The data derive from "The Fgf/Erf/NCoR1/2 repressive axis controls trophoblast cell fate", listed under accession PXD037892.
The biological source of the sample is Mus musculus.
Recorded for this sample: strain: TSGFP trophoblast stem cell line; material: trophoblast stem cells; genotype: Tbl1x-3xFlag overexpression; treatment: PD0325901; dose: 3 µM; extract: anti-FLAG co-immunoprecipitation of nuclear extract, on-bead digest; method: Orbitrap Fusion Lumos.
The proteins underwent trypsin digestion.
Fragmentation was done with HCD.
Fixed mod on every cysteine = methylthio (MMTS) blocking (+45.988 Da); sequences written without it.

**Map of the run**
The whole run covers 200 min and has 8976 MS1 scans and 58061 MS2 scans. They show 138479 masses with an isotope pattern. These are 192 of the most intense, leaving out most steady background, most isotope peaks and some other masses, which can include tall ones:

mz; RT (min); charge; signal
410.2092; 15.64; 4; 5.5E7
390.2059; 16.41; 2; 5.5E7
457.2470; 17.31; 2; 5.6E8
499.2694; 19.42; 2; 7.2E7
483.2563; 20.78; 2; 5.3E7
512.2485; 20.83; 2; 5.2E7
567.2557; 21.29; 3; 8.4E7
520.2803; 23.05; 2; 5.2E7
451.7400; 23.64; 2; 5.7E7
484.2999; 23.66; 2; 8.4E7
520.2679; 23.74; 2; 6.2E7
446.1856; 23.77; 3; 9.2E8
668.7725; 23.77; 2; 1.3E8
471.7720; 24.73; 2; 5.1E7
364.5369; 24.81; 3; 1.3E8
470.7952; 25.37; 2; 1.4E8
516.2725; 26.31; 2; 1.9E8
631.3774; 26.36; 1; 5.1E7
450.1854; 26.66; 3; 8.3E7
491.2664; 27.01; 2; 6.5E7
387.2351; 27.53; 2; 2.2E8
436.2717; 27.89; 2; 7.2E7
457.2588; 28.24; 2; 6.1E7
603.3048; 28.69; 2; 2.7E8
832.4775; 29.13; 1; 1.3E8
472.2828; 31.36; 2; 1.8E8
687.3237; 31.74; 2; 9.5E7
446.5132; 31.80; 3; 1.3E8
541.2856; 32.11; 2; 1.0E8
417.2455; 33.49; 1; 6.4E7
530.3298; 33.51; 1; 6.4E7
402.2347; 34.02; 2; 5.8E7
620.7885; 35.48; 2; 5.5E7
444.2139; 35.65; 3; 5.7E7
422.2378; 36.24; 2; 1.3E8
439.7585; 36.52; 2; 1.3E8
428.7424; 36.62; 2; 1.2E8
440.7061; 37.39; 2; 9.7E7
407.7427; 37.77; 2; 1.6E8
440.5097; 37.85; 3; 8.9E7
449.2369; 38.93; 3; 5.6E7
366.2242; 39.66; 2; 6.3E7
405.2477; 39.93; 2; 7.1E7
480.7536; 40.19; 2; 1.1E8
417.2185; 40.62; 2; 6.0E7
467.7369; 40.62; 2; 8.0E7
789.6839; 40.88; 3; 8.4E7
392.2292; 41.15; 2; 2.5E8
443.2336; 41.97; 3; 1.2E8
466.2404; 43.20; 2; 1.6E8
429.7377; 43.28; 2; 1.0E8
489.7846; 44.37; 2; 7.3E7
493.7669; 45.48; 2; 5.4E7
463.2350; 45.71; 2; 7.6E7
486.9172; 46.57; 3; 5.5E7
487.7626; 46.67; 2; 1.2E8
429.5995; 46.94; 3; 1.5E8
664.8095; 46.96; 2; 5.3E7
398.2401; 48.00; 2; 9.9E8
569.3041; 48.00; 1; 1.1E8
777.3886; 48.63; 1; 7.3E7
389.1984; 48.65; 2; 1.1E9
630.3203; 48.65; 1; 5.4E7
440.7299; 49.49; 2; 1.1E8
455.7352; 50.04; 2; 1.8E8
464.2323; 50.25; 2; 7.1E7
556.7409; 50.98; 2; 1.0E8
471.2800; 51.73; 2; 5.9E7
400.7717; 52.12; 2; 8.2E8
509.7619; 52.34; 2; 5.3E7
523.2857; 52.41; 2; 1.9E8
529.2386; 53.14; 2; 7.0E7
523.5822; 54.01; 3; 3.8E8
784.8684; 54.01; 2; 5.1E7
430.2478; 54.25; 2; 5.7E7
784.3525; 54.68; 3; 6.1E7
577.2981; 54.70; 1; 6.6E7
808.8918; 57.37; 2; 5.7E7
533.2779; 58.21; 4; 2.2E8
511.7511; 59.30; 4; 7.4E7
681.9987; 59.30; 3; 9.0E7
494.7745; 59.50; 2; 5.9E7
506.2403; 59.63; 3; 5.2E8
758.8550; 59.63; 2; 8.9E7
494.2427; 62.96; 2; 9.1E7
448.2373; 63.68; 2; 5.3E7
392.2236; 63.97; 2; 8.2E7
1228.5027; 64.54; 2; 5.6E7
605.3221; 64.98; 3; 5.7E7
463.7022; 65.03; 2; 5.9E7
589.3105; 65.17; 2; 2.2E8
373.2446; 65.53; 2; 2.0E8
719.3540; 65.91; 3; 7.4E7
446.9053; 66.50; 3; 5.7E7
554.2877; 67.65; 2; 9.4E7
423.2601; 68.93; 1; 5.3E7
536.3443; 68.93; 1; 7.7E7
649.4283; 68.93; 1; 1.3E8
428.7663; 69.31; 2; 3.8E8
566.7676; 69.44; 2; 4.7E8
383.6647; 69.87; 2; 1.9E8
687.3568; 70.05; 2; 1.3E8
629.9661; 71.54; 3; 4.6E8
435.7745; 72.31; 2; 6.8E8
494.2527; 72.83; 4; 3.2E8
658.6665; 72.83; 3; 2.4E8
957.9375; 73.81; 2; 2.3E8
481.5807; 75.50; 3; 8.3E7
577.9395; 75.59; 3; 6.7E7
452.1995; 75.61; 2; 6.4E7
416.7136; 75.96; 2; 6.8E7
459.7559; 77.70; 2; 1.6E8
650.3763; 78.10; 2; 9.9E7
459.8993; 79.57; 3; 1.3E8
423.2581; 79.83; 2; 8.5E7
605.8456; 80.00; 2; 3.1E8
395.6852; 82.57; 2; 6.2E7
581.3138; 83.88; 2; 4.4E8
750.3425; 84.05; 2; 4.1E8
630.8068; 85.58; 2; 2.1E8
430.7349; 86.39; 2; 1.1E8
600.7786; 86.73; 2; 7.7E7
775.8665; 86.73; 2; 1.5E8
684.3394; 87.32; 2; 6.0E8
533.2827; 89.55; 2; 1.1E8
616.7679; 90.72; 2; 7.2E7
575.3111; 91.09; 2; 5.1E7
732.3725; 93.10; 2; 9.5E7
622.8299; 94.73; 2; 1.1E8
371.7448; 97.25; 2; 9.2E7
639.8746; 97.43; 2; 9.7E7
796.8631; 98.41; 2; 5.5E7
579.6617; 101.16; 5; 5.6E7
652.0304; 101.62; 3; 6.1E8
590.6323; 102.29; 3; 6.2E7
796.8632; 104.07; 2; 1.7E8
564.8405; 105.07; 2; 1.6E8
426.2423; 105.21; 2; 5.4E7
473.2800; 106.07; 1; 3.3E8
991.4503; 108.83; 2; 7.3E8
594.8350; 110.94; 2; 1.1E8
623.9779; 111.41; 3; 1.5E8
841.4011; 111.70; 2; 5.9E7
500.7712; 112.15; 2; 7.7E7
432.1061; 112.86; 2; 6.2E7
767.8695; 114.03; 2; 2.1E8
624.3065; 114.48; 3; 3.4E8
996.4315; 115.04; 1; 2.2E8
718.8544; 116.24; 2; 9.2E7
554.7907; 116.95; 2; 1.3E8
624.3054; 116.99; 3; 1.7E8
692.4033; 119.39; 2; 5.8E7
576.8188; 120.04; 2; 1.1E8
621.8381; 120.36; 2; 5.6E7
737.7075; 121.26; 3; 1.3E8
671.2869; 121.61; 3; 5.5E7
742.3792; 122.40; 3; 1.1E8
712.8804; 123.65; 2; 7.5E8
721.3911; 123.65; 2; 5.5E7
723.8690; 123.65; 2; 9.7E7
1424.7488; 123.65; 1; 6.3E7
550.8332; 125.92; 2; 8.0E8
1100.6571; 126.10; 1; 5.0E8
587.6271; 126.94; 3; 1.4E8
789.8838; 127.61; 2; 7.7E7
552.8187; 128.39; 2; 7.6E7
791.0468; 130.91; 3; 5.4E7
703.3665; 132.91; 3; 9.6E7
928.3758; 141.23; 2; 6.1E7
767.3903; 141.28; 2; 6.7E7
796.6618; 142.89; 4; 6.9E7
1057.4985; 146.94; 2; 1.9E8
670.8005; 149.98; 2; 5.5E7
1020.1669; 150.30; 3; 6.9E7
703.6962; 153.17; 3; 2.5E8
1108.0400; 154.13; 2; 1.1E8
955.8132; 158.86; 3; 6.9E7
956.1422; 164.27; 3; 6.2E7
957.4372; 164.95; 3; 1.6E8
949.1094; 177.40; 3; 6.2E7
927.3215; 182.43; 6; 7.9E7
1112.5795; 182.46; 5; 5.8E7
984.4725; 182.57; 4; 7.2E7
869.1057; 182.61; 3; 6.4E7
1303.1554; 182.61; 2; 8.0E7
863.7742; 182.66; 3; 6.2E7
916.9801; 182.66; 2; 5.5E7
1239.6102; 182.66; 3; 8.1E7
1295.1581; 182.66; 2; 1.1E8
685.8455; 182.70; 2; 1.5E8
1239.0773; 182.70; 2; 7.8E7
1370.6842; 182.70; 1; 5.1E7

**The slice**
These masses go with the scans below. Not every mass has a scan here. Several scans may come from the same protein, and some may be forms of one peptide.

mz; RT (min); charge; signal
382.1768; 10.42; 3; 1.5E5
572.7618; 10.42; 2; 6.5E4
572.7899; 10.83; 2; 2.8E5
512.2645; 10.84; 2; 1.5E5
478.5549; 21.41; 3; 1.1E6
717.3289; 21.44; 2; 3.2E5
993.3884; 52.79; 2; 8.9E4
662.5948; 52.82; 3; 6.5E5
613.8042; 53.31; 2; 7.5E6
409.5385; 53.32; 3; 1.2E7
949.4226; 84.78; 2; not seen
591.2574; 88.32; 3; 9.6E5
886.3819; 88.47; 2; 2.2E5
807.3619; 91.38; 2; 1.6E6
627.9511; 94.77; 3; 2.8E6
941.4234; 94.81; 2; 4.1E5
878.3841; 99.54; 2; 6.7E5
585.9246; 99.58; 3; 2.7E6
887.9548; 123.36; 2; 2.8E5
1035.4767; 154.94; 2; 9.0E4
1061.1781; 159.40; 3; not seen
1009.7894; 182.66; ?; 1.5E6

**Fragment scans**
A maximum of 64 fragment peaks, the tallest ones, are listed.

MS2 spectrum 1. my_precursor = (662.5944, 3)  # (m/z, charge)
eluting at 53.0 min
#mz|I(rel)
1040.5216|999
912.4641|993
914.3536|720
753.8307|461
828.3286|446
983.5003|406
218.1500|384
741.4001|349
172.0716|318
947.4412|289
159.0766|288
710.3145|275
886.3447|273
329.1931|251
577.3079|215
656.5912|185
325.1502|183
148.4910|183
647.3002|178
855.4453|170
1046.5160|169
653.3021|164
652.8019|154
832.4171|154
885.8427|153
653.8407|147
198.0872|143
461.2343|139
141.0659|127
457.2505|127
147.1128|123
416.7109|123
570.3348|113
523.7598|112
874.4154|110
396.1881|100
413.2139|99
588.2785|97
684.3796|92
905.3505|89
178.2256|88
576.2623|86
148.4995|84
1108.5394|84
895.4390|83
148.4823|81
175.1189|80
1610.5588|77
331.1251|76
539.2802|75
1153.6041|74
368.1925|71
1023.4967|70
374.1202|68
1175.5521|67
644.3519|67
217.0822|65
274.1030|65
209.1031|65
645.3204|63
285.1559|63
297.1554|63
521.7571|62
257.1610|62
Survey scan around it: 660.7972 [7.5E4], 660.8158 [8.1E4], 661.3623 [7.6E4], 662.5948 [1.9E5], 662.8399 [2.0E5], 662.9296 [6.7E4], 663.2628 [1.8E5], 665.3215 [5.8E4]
Fragment matches: 147.11 y1 | 218.15 y2 | 461.23 y5 | 576.26 y6 | 647.30 y7 | 832.42 y9 | 416.71 y9++ | 947.44 y10 | 1046.52 y11 | 523.76 y11++ | 1175.55 y12 | 588.28 y12++ | 652.80 y13++ | 710.31 y14++ | 753.83 y15++ | 828.33 y16++ | 885.84 y17++ | 914.35 y18++ | 159.08 b2 | 331.13 b4 | 905.35 y18-H2O++ | 141.07 b2-H2O | 198.09 b3-H2O | 656.59 parent-H2O+++ | 257.16 GKA internal | 274.10 TGD internal | 374.12 DEE internal | 653.30 y13++ isotope | 886.34 y17++ isotope
Possible identities:
1) GTGDCSDEEVDGKADGADAK, 99%

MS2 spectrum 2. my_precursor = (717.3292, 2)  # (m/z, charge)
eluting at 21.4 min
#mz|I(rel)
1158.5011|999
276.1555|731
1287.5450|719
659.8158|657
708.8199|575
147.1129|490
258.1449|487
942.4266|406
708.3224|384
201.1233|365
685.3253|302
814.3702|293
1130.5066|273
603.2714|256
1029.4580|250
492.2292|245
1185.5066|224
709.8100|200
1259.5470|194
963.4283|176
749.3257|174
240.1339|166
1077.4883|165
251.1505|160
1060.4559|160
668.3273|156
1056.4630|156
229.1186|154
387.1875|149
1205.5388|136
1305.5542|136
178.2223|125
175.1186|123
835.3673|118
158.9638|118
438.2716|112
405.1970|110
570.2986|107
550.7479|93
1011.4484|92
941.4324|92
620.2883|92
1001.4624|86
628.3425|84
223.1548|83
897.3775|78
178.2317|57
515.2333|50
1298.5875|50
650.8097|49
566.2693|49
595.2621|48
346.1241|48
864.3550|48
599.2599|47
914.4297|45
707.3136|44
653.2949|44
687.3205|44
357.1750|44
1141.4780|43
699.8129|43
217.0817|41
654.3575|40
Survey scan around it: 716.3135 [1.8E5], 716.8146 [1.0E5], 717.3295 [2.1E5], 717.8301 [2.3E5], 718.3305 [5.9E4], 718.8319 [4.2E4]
Fragment matches: 147.11 y1 | 276.16 y2 | 405.20 y3 | 492.23 y4 | 620.29 y5 | 749.33 y6 | 864.36 y7 | 1077.49 y9 | 1205.54 y10 | 603.27 y10++ | 659.82 y11++ | 229.12 b2 | 357.18 b3 | 570.30 b5 | 685.33 b6 | 814.37 b7 | 942.43 b8 | 1029.46 b9 | 515.23 b9++ | 1158.50 b10 | 1287.55 b11 | 258.14 y2-H2O | 387.19 y3-H2O | 1060.46 y9-NH3 | 650.81 y11-H2O++ | 1011.45 b9-H2O | 1141.48 b10-NH3 | 201.12 a2 | 914.43 a8 | 1001.46 a9 | 1130.51 a10 | 1259.55 a11 | 708.32 parent-H2O++ | 708.82 parent-NH3++ | 217.08 SE internal | 346.12 SEE internal
Possible identities:
1) DLQGRDEQSEEK, 99%

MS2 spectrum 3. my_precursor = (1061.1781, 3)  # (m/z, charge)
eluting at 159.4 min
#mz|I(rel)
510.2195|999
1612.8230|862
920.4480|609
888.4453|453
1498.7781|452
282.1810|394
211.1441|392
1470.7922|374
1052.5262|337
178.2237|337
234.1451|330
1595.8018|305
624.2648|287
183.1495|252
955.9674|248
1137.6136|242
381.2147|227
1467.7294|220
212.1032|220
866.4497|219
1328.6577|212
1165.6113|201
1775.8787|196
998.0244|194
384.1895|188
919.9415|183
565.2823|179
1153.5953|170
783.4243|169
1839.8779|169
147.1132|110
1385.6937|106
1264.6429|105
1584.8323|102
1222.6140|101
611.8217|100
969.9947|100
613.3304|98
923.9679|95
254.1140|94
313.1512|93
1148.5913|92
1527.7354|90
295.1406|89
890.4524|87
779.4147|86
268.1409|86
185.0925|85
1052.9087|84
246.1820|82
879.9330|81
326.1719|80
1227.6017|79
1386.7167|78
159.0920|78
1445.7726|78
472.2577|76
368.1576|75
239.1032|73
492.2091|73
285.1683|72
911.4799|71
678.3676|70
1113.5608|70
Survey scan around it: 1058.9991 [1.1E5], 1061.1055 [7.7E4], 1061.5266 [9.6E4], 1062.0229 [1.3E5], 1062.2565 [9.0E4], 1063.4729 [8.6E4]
Fragment matches: no ion series assigned
Possible identities: not identified

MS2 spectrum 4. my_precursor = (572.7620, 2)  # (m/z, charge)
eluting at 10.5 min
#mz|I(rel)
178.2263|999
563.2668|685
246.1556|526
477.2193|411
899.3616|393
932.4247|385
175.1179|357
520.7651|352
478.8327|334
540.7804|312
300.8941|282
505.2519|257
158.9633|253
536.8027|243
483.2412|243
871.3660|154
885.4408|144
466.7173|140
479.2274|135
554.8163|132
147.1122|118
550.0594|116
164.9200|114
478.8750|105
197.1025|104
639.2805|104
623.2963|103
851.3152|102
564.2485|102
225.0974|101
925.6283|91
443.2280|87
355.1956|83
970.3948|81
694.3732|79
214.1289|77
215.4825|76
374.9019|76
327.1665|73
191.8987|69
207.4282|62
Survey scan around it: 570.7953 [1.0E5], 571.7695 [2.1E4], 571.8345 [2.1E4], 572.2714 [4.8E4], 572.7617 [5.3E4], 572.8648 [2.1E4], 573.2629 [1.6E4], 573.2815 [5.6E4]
Fragment matches: 175.12 y1 | 246.16 y2 | 225.10 b2 | 639.28 b5 | 899.36 b7 | 970.39 b8 | 197.10 a2 | 871.37 a7 | 564.25 parent-NH3++
Possible identities:
1) SHREEMEAR, 90%

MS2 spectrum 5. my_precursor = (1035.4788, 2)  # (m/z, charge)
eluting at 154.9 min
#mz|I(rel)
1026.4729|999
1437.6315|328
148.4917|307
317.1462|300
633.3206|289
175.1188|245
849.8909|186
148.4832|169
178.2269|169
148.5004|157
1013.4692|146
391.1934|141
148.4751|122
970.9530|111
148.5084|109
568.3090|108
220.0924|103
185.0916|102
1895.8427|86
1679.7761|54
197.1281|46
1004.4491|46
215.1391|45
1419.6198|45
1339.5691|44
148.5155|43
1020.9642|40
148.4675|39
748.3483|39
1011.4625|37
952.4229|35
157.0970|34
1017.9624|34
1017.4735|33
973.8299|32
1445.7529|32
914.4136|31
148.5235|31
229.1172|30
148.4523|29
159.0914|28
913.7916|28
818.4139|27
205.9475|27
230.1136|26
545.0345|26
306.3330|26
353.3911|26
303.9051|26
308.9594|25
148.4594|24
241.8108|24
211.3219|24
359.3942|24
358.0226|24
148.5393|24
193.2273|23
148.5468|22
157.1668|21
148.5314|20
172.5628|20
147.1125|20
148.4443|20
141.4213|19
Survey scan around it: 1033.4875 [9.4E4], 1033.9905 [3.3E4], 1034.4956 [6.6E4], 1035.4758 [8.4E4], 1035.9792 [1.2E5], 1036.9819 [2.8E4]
Fragment matches: no ion series assigned
Possible identities: none found

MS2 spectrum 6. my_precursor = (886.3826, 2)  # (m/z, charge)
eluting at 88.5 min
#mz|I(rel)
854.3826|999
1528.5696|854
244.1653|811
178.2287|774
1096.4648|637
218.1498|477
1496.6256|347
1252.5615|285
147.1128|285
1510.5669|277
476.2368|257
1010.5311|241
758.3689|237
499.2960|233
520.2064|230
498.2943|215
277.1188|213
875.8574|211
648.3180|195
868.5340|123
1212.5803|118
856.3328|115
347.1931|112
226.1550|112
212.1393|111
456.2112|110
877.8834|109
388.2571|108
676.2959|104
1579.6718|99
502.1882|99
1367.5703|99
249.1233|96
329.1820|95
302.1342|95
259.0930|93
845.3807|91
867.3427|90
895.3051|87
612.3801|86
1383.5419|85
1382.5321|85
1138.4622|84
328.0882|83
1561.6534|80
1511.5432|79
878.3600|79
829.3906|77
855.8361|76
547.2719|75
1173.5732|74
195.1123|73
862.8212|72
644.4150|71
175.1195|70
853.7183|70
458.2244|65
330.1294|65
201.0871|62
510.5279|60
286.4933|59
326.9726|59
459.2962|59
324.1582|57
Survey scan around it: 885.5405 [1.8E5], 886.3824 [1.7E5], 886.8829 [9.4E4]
Fragment matches: 147.11 y1 | 218.15 y2 | 347.19 y3 | 476.24 y4 | 547.27 y5 | 648.32 y6 | 1096.46 y10 | 1252.56 y12 | 1367.57 y13 | 1496.63 y14 | 520.21 b4 | 676.30 b6 | 329.18 y3-H2O | 458.22 y4-H2O | 212.14 b2-CH4SO | 456.21 b4-CH4SO | 1561.65 b15-CH4SO | 854.38 parent-CH4SO++ | 302.13 ETA internal | 330.13 AEE internal
Possible identities:
1) KM(ox)EDGVGCLETAEEAK, 99%

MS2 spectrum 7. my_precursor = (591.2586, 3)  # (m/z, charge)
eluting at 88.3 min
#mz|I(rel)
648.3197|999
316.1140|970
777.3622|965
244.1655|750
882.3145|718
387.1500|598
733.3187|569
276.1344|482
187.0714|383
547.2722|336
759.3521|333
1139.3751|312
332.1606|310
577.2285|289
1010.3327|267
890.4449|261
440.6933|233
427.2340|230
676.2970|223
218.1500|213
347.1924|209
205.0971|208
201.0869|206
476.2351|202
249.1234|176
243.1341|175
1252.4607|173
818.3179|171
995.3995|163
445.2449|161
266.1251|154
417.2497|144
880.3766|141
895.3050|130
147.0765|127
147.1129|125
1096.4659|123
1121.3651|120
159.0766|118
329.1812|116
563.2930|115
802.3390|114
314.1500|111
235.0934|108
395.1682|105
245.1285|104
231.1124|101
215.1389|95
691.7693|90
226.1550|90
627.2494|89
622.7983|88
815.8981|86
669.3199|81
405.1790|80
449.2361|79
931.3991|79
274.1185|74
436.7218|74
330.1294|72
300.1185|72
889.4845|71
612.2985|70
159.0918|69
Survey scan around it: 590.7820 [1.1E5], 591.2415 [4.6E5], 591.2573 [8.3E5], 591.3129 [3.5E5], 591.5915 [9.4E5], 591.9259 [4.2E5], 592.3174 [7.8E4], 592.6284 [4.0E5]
Same neutral mass as scan 6, in a different charge state and at about the same time. Recurring here: that scan's b6, y1, y2, y3, y4, y5, y6 and y10.
Fragment matches: 147.11 y1 | 218.15 y2 | 347.19 y3 | 476.24 y4 | 547.27 y5 | 648.32 y6 | 777.36 y7 | 890.44 y8 | 1096.47 y10 | 276.13 b2 | 405.18 b3 | 577.23 b5 | 676.30 b6 | 733.32 b7 | 882.31 b8 | 995.40 b9 | 329.18 y3-H2O | 759.35 y7-H2O | 436.72 y8-H2O++ | 612.30 b6-CH4SO | 669.32 b7-CH4SO | 818.32 b8-CH4SO | 931.40 b9-CH4SO | 201.09 AE internal | 215.14 LE-CO internal | 243.13 LE internal | 330.13 AEE internal
Possible identities:
1) KM(ox)EDGVGCLETAEEAK, 99%

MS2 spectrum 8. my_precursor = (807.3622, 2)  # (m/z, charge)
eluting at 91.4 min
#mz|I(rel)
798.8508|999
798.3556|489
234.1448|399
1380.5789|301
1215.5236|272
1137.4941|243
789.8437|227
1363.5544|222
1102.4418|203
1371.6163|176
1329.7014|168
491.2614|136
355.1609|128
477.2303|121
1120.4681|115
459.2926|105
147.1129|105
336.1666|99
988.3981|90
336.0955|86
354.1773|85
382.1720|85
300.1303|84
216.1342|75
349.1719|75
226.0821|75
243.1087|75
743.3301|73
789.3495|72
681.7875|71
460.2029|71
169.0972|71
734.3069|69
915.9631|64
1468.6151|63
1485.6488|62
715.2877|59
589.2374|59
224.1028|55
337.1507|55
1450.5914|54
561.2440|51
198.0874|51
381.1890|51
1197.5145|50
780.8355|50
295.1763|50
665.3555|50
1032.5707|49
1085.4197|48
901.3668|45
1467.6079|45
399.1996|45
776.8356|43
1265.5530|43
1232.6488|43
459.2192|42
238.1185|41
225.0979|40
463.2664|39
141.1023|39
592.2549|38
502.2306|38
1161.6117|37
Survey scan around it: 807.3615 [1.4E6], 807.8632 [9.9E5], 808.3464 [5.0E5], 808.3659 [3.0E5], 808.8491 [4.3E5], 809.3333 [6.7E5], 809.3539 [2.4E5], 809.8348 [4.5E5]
Fragment matches: 147.11 y1 | 234.14 y2 | 349.17 y3 | 477.23 y4 | 1137.49 b10 | 1265.55 b11 | 1380.58 b12 | 1467.61 b13 | 734.31 b13++ | 216.13 y2-H2O | 459.22 y4-H2O | 460.20 y4-NH3 | 1120.47 b10-NH3 | 1363.55 b12-NH3 | 681.79 b12-H2O++ | 1450.59 b13-NH3 | 798.36 parent-H2O++ | 798.85 parent-NH3++ | 1468.62 b13 isotope
Possible identities:
1) CVLNEDTTKSQDSK, 30%
2) something unlisted, 70%

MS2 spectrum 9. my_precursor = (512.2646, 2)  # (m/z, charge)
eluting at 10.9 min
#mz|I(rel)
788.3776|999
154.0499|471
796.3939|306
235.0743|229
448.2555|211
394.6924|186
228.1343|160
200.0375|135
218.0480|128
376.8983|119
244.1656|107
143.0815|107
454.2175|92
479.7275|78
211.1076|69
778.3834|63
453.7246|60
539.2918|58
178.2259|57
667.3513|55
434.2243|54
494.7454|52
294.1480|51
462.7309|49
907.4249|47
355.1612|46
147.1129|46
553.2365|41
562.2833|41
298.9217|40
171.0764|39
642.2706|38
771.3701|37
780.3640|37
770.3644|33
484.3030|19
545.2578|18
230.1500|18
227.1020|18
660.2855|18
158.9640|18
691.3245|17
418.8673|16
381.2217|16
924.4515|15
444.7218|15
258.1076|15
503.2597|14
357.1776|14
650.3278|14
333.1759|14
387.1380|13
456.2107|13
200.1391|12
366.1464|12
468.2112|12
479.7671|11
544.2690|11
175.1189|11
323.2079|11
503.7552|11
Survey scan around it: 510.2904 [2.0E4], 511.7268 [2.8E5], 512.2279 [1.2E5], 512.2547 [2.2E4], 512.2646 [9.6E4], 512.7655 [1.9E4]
Fragment matches: 147.11 y1 | 244.17 y2 | 381.22 y3 | 539.29 y5 | 667.35 y6 | 796.39 y7 | 924.45 y8 | 462.73 y8++ | 228.13 b2 | 357.18 b3 | 780.36 b7 | 650.33 y6-NH3 | 778.38 y7-H2O | 907.42 y8-NH3 | 453.72 y8-H2O++ | 454.22 y8-NH3++ | 211.11 b2-NH3 | 468.21 b4-NH3 | 200.14 a2 | 503.26 parent-H2O++ | 503.76 parent-NH3++
Possible identities:
1) VQEQGTHPK, 99%

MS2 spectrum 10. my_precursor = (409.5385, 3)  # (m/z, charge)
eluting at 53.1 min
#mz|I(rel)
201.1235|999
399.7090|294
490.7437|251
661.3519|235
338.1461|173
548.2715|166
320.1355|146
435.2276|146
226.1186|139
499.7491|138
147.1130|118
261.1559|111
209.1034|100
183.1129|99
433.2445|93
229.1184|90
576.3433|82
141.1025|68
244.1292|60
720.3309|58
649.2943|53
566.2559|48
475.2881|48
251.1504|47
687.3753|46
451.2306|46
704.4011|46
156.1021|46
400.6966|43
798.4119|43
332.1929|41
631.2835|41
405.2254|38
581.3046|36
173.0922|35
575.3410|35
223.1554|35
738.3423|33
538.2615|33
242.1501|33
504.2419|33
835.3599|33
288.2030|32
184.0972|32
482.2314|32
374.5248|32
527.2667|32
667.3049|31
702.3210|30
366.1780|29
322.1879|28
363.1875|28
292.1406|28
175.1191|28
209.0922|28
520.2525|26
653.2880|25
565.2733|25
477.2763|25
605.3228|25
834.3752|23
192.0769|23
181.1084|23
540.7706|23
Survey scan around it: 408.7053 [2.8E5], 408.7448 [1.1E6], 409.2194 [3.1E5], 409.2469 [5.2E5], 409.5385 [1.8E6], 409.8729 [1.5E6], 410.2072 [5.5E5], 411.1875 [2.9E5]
Fragment matches: 147.11 y1 | 261.16 y2 | 332.19 y3 | 433.24 y4 | 548.27 y5 | 661.35 y6 | 798.41 y7 | 399.71 y7++ | 435.23 y8++ | 499.75 y9++ | 229.12 b2 | 566.26 b5 | 244.13 y2-NH3 | 490.74 y9-H2O++ | 201.12 a2 | 538.26 a5 | 173.09 TA internal | 181.11 AH-CO internal | 209.10 AH internal | 223.16 HI-CO internal | 251.15 HI internal | 320.14 EAH-H2O internal | 322.19 AHI internal | 338.15 EAH internal | 366.18 HID internal | 451.23 LEAH internal
Possible identities:
1) DLEAHIDTANK, 99%

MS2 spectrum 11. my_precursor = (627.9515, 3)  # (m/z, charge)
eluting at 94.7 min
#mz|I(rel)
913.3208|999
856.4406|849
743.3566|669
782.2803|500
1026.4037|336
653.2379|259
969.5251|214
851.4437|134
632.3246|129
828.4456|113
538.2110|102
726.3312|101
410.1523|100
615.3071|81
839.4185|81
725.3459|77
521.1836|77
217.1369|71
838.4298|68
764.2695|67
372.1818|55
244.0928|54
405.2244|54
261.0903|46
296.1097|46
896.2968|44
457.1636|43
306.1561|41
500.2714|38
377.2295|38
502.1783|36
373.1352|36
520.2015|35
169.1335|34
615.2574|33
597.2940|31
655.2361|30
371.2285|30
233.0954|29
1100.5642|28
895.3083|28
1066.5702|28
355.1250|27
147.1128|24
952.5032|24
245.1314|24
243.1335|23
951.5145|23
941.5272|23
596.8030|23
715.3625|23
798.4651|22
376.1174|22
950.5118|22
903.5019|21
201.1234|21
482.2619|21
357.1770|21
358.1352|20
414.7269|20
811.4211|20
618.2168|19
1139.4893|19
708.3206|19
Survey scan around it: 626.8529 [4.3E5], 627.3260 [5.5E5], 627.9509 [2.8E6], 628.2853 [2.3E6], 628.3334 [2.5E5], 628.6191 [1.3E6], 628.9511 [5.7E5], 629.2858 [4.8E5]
Fragment matches: 147.11 y1 | 296.11 y2 | 410.15 y3 | 538.21 y4 | 653.24 y5 | 782.28 y6 | 913.32 y7 | 457.16 y7++ | 1026.40 y8 | 1139.49 y9 | 371.23 b3 | 500.27 b4 | 743.36 b6 | 372.18 b6++ | 856.44 b7 | 969.53 b8 | 1100.56 b9 | 520.20 y4-H2O | 521.18 y4-NH3 | 764.27 y6-H2O | 895.31 y7-H2O | 896.30 y7-NH3 | 482.26 b4-H2O | 725.35 b6-H2O | 726.33 b6-NH3 | 838.43 b7-H2O | 839.42 b7-NH3 | 951.51 b8-H2O | 952.50 b8-NH3 | 715.36 a6 | 828.45 a7 | 941.53 a8 | 217.14 IM-CO internal | 233.10 ME-CO internal | 243.13 LE internal | 244.09 DQ internal | 245.13 IM internal | 261.09 ME internal | 355.13 EDQ-H2O internal | 357.18 DQI internal | 358.14 DQN internal | 373.14 EDQ internal | 376.12 MED internal | 502.18 EEDQ internal
Possible identities:
1) KLEEDQIIMEDQNCK, 99%

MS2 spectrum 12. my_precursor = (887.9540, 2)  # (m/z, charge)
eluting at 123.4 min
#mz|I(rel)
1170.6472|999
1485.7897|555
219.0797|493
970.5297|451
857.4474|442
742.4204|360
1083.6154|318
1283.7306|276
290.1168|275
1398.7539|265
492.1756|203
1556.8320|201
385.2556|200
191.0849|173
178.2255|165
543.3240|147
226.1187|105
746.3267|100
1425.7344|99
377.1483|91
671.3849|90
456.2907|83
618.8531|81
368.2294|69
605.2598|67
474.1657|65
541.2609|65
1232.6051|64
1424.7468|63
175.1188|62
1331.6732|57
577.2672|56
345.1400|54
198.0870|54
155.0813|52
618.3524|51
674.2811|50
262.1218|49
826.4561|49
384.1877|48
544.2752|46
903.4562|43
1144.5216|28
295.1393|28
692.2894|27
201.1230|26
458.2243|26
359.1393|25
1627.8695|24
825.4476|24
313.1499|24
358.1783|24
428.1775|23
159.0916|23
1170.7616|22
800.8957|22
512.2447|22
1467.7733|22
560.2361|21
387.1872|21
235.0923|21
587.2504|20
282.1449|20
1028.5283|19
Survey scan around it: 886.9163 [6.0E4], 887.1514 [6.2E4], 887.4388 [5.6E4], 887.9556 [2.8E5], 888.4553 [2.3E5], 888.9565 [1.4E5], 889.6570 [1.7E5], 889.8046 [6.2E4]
Fragment matches: 175.12 y1 | 385.26 y3 | 456.29 y4 | 543.32 y5 | 671.38 y6 | 742.42 y7 | 857.45 y8 | 970.53 y9 | 1083.62 y10 | 1170.65 y11 | 1283.73 y12 | 1398.75 y13 | 1485.79 y14 | 1556.83 y15 | 1627.87 y16 | 219.08 b2 | 290.12 b3 | 377.15 b4 | 492.18 b5 | 605.26 b6 | 692.29 b7 | 368.23 y3-NH3 | 1467.77 y14-H2O | 155.08 b2-CH4SO | 226.12 b3-CH4SO | 313.15 b4-CH4SO | 359.14 b4-H2O | 428.18 b5-CH4SO | 474.17 b5-H2O | 541.26 b6-CH4SO | 587.25 b6-H2O | 674.28 b7-H2O | 191.08 a2 | 262.12 a3 | 577.27 a6 | 201.12 IS internal | 345.14 AASD internal | 384.19 QSAP internal | 387.19 ASDI internal
Possible identities:
1) M(ox)AASDISLLDAQSAPLR, 99%

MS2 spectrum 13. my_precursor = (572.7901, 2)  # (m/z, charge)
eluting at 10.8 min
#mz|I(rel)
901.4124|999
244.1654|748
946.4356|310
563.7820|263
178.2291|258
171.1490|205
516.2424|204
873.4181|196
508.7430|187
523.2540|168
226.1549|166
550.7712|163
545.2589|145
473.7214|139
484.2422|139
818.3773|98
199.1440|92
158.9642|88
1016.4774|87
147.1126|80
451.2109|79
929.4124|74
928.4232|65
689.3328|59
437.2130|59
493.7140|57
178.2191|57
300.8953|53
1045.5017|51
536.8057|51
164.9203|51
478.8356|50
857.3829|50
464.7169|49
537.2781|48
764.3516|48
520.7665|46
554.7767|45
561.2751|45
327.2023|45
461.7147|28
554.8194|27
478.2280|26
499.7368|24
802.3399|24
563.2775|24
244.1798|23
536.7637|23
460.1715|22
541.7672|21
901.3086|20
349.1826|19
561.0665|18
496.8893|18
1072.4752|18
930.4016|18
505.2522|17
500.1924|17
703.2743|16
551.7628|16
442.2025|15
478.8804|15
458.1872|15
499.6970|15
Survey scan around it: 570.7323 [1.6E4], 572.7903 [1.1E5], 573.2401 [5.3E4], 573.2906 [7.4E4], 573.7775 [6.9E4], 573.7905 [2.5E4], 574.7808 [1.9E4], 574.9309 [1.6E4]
Relative to scan 9, this peptide measures about 121.05 Da heavier. The two peak together, so the shorter may have broken off the longer in the ion source. The peaks in common include that scan's y1 and y2. Shifted by that mass, divided by the ion's charge: that scan's b3 to 478.23 (b4 here), b7 to 901.41 (b8 here), y8 to 1045.50 (y9 here), y8++ to 523.25 (y9++ here).
Fragment matches: 147.11 y1 | 244.17 y2 | 818.38 y7 | 946.44 y8 | 473.72 y8++ | 1045.50 y9 | 523.25 y9++ | 199.14 b2 | 327.20 b3 | 478.23 b4 | 764.35 b7 | 901.41 b8 | 451.21 b8++ | 499.74 b9++ | 226.15 y2-H2O | 928.42 y8-H2O | 929.41 y8-NH3 | 464.72 y8-H2O++ | 442.20 b8-H2O++ | 171.15 a2 | 873.42 a8 | 563.78 parent-H2O++
Possible identities:
1) VVQEQGTHPK with a sodium ion in place of a proton (+21.982 Da) (unlocalised), 90%

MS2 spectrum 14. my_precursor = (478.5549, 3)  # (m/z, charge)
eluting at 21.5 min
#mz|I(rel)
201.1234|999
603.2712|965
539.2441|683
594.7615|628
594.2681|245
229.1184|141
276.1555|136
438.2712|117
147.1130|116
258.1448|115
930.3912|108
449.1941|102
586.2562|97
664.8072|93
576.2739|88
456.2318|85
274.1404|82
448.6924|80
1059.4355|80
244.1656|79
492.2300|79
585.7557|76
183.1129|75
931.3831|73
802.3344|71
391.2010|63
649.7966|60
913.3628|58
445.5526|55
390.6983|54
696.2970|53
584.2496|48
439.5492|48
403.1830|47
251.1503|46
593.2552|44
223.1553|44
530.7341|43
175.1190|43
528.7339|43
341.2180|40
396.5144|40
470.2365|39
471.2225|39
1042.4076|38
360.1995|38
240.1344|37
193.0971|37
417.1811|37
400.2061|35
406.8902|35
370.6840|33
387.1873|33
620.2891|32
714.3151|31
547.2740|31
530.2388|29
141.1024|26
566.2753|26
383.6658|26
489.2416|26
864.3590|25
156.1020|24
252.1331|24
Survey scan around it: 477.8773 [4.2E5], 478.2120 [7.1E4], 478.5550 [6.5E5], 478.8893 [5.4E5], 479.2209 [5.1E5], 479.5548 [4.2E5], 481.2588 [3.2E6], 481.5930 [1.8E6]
Same neutral mass as scan 2, in a different charge state and at about the same time. The peaks in common include that scan's b2, y1, y2, y4, y5, y7 and y10++.
Fragment matches: 147.11 y1 | 276.16 y2 | 492.23 y4 | 620.29 y5 | 864.36 y7 | 539.24 y9++ | 603.27 y10++ | 229.12 b2 | 258.14 y2-H2O | 387.19 y3-H2O | 530.24 y9-H2O++ | 530.73 y9-NH3++ | 594.27 y10-H2O++ | 594.76 y10-NH3++ | 201.12 a2
Possible identities:
1) DLQGRDEQSEEK, 99%

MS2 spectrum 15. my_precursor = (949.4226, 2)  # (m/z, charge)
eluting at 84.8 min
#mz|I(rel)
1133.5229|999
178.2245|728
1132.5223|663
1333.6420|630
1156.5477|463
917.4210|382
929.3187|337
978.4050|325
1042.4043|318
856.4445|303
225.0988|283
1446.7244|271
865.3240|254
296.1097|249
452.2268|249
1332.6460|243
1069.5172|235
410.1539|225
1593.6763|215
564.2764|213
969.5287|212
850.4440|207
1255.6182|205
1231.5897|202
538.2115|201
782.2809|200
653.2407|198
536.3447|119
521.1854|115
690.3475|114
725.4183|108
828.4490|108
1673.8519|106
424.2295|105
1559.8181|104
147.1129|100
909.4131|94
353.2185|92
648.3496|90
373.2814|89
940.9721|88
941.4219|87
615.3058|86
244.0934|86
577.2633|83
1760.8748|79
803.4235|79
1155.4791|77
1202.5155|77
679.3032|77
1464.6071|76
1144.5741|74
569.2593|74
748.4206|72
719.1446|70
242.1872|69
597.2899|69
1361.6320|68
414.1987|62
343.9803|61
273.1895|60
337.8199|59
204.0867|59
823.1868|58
Relative to scan 11, the neutral mass is about 16.00 Da heavier. The peaks in common include that scan's b7, b8, y1, y2, y3, y4, y5 and y6. Shifted by that mass: scan 11's y7 to 929.32, y8 to 1042.40, y9 to 1155.48.
Fragment matches: 147.11 y1 | 296.11 y2 | 410.15 y3 | 538.21 y4 | 653.24 y5 | 782.28 y6 | 929.32 y7 | 1042.40 y8 | 1155.48 y9 | 242.19 b2 | 615.31 b5 | 856.44 b7 | 969.53 b8 | 521.19 y4-NH3 | 865.32 y7-CH4SO | 978.41 y8-CH4SO | 353.22 b3-H2O | 597.29 b5-H2O | 828.45 a7 | 917.42 parent-CH4SO++
Possible identities:
1) KLEEDQIIM(ox)EDQNCK, 99%

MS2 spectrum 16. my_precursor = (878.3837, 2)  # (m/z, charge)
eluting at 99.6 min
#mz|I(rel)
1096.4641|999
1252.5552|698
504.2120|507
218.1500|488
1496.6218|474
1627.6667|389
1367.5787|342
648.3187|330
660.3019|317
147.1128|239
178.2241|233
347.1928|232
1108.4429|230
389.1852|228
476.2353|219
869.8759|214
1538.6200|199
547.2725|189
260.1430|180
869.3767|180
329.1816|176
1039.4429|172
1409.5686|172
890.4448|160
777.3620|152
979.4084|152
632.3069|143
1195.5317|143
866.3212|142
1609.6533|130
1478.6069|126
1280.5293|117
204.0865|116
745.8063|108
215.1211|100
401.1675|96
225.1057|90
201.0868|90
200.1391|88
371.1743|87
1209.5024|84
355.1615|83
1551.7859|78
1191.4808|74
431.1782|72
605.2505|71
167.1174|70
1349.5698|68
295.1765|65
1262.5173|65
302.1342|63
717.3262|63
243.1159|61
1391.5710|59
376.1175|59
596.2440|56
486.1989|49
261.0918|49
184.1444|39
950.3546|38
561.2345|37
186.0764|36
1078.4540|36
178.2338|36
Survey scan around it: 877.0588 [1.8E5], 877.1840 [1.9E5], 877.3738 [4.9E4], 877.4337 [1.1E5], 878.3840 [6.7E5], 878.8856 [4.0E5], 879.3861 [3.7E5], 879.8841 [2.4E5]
Against scan 6, this peptide measures about 16.00 Da lighter. The peaks in common include scan 6's y3, y4, y5, y6, y10, y12, y13 and y14. Moved by the same mass: that scan's b4 to 504.21, b6 to 660.30.
Fragment matches: 147.11 y1 | 218.15 y2 | 347.19 y3 | 476.24 y4 | 547.27 y5 | 648.32 y6 | 777.36 y7 | 890.44 y8 | 1039.44 y9 | 1096.46 y10 | 1195.53 y11 | 1252.56 y12 | 1367.58 y13 | 1496.62 y14 | 1627.67 y15 | 260.14 b2 | 389.19 b3 | 504.21 b4 | 561.23 b5 | 660.30 b6 | 717.33 b7 | 866.32 b8 | 979.41 b9 | 1108.44 b10 | 1209.50 b11 | 605.25 b11++ | 1280.53 b12 | 1409.57 b13 | 1538.62 b14 | 1609.65 b15 | 200.14 y2-H2O | 329.18 y3-H2O | 1078.45 y10-H2O | 1349.57 y13-H2O | 1478.61 y14-H2O | 243.12 b2-NH3 | 371.17 b3-H2O | 486.20 b4-H2O | 1191.48 b11-H2O | 596.24 b11-H2O++ | 1262.52 b12-H2O | 1391.57 b13-H2O | 632.31 a6 | 869.38 parent-H2O++ | 869.88 parent-NH3++ | 201.09 AE internal | 261.09 ME internal | 302.13 ETA internal | 376.12 MED internal | 401.17 EDGV internal | 431.18 ETAE internal
Possible identities:
1) KMEDGVGCLETAEEAK, 99%

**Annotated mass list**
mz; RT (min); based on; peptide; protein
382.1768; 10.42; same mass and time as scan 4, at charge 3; SHREEMEAR; Cbfb
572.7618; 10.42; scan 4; SHREEMEAR; Cbfb
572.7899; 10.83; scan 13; VVQEQGTHPK and a sodium ion in place of a proton (+21.982 Da), position not fixed by the fragments; Myh9
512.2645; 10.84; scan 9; VQEQGTHPK; Myh9
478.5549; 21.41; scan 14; DLQGRDEQSEEK; Myh9
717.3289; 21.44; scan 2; DLQGRDEQSEEK; Myh9
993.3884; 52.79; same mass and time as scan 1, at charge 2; GTGDCSDEEVDGKADGADAK; Myh9
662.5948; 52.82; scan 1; GTGDCSDEEVDGKADGADAK; Myh9
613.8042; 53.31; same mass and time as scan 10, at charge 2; DLEAHIDTANK; Myh9
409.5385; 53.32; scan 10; DLEAHIDTANK; Myh9
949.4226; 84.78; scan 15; KLEEDQIIM(ox)EDQNCK; Myh9
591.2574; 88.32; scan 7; KM(ox)EDGVGCLETAEEAK; Myh9
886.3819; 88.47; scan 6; KM(ox)EDGVGCLETAEEAK; Myh9
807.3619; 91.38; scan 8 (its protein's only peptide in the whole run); CVLNEDTTKSQDSK (only a guess); Rpap2, if the peptide is right (rests on one peptide)
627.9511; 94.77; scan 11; KLEEDQIIMEDQNCK; Myh9
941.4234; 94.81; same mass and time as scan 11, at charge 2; KLEEDQIIMEDQNCK; Myh9
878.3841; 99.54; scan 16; KMEDGVGCLETAEEAK; Myh9
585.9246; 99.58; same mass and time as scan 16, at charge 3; KMEDGVGCLETAEEAK; Myh9
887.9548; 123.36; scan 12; M(ox)AASDISLLDAQSAPLR; LGB of Bos taurus, a contaminant
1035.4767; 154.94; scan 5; no label; -
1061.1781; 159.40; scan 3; no label; -
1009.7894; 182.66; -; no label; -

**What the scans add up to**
- Scans 1, 2, 6, 7, 9, 10, 11, 13, 14, 15 and 16: 7 peptides of Myosin-9 (Myh9, Q8VDD5). These scans cover residues 546-555, 975-989, 1372-1387, 1572-1583, 1621-1631 and 1938-1957 of its 1960 residues.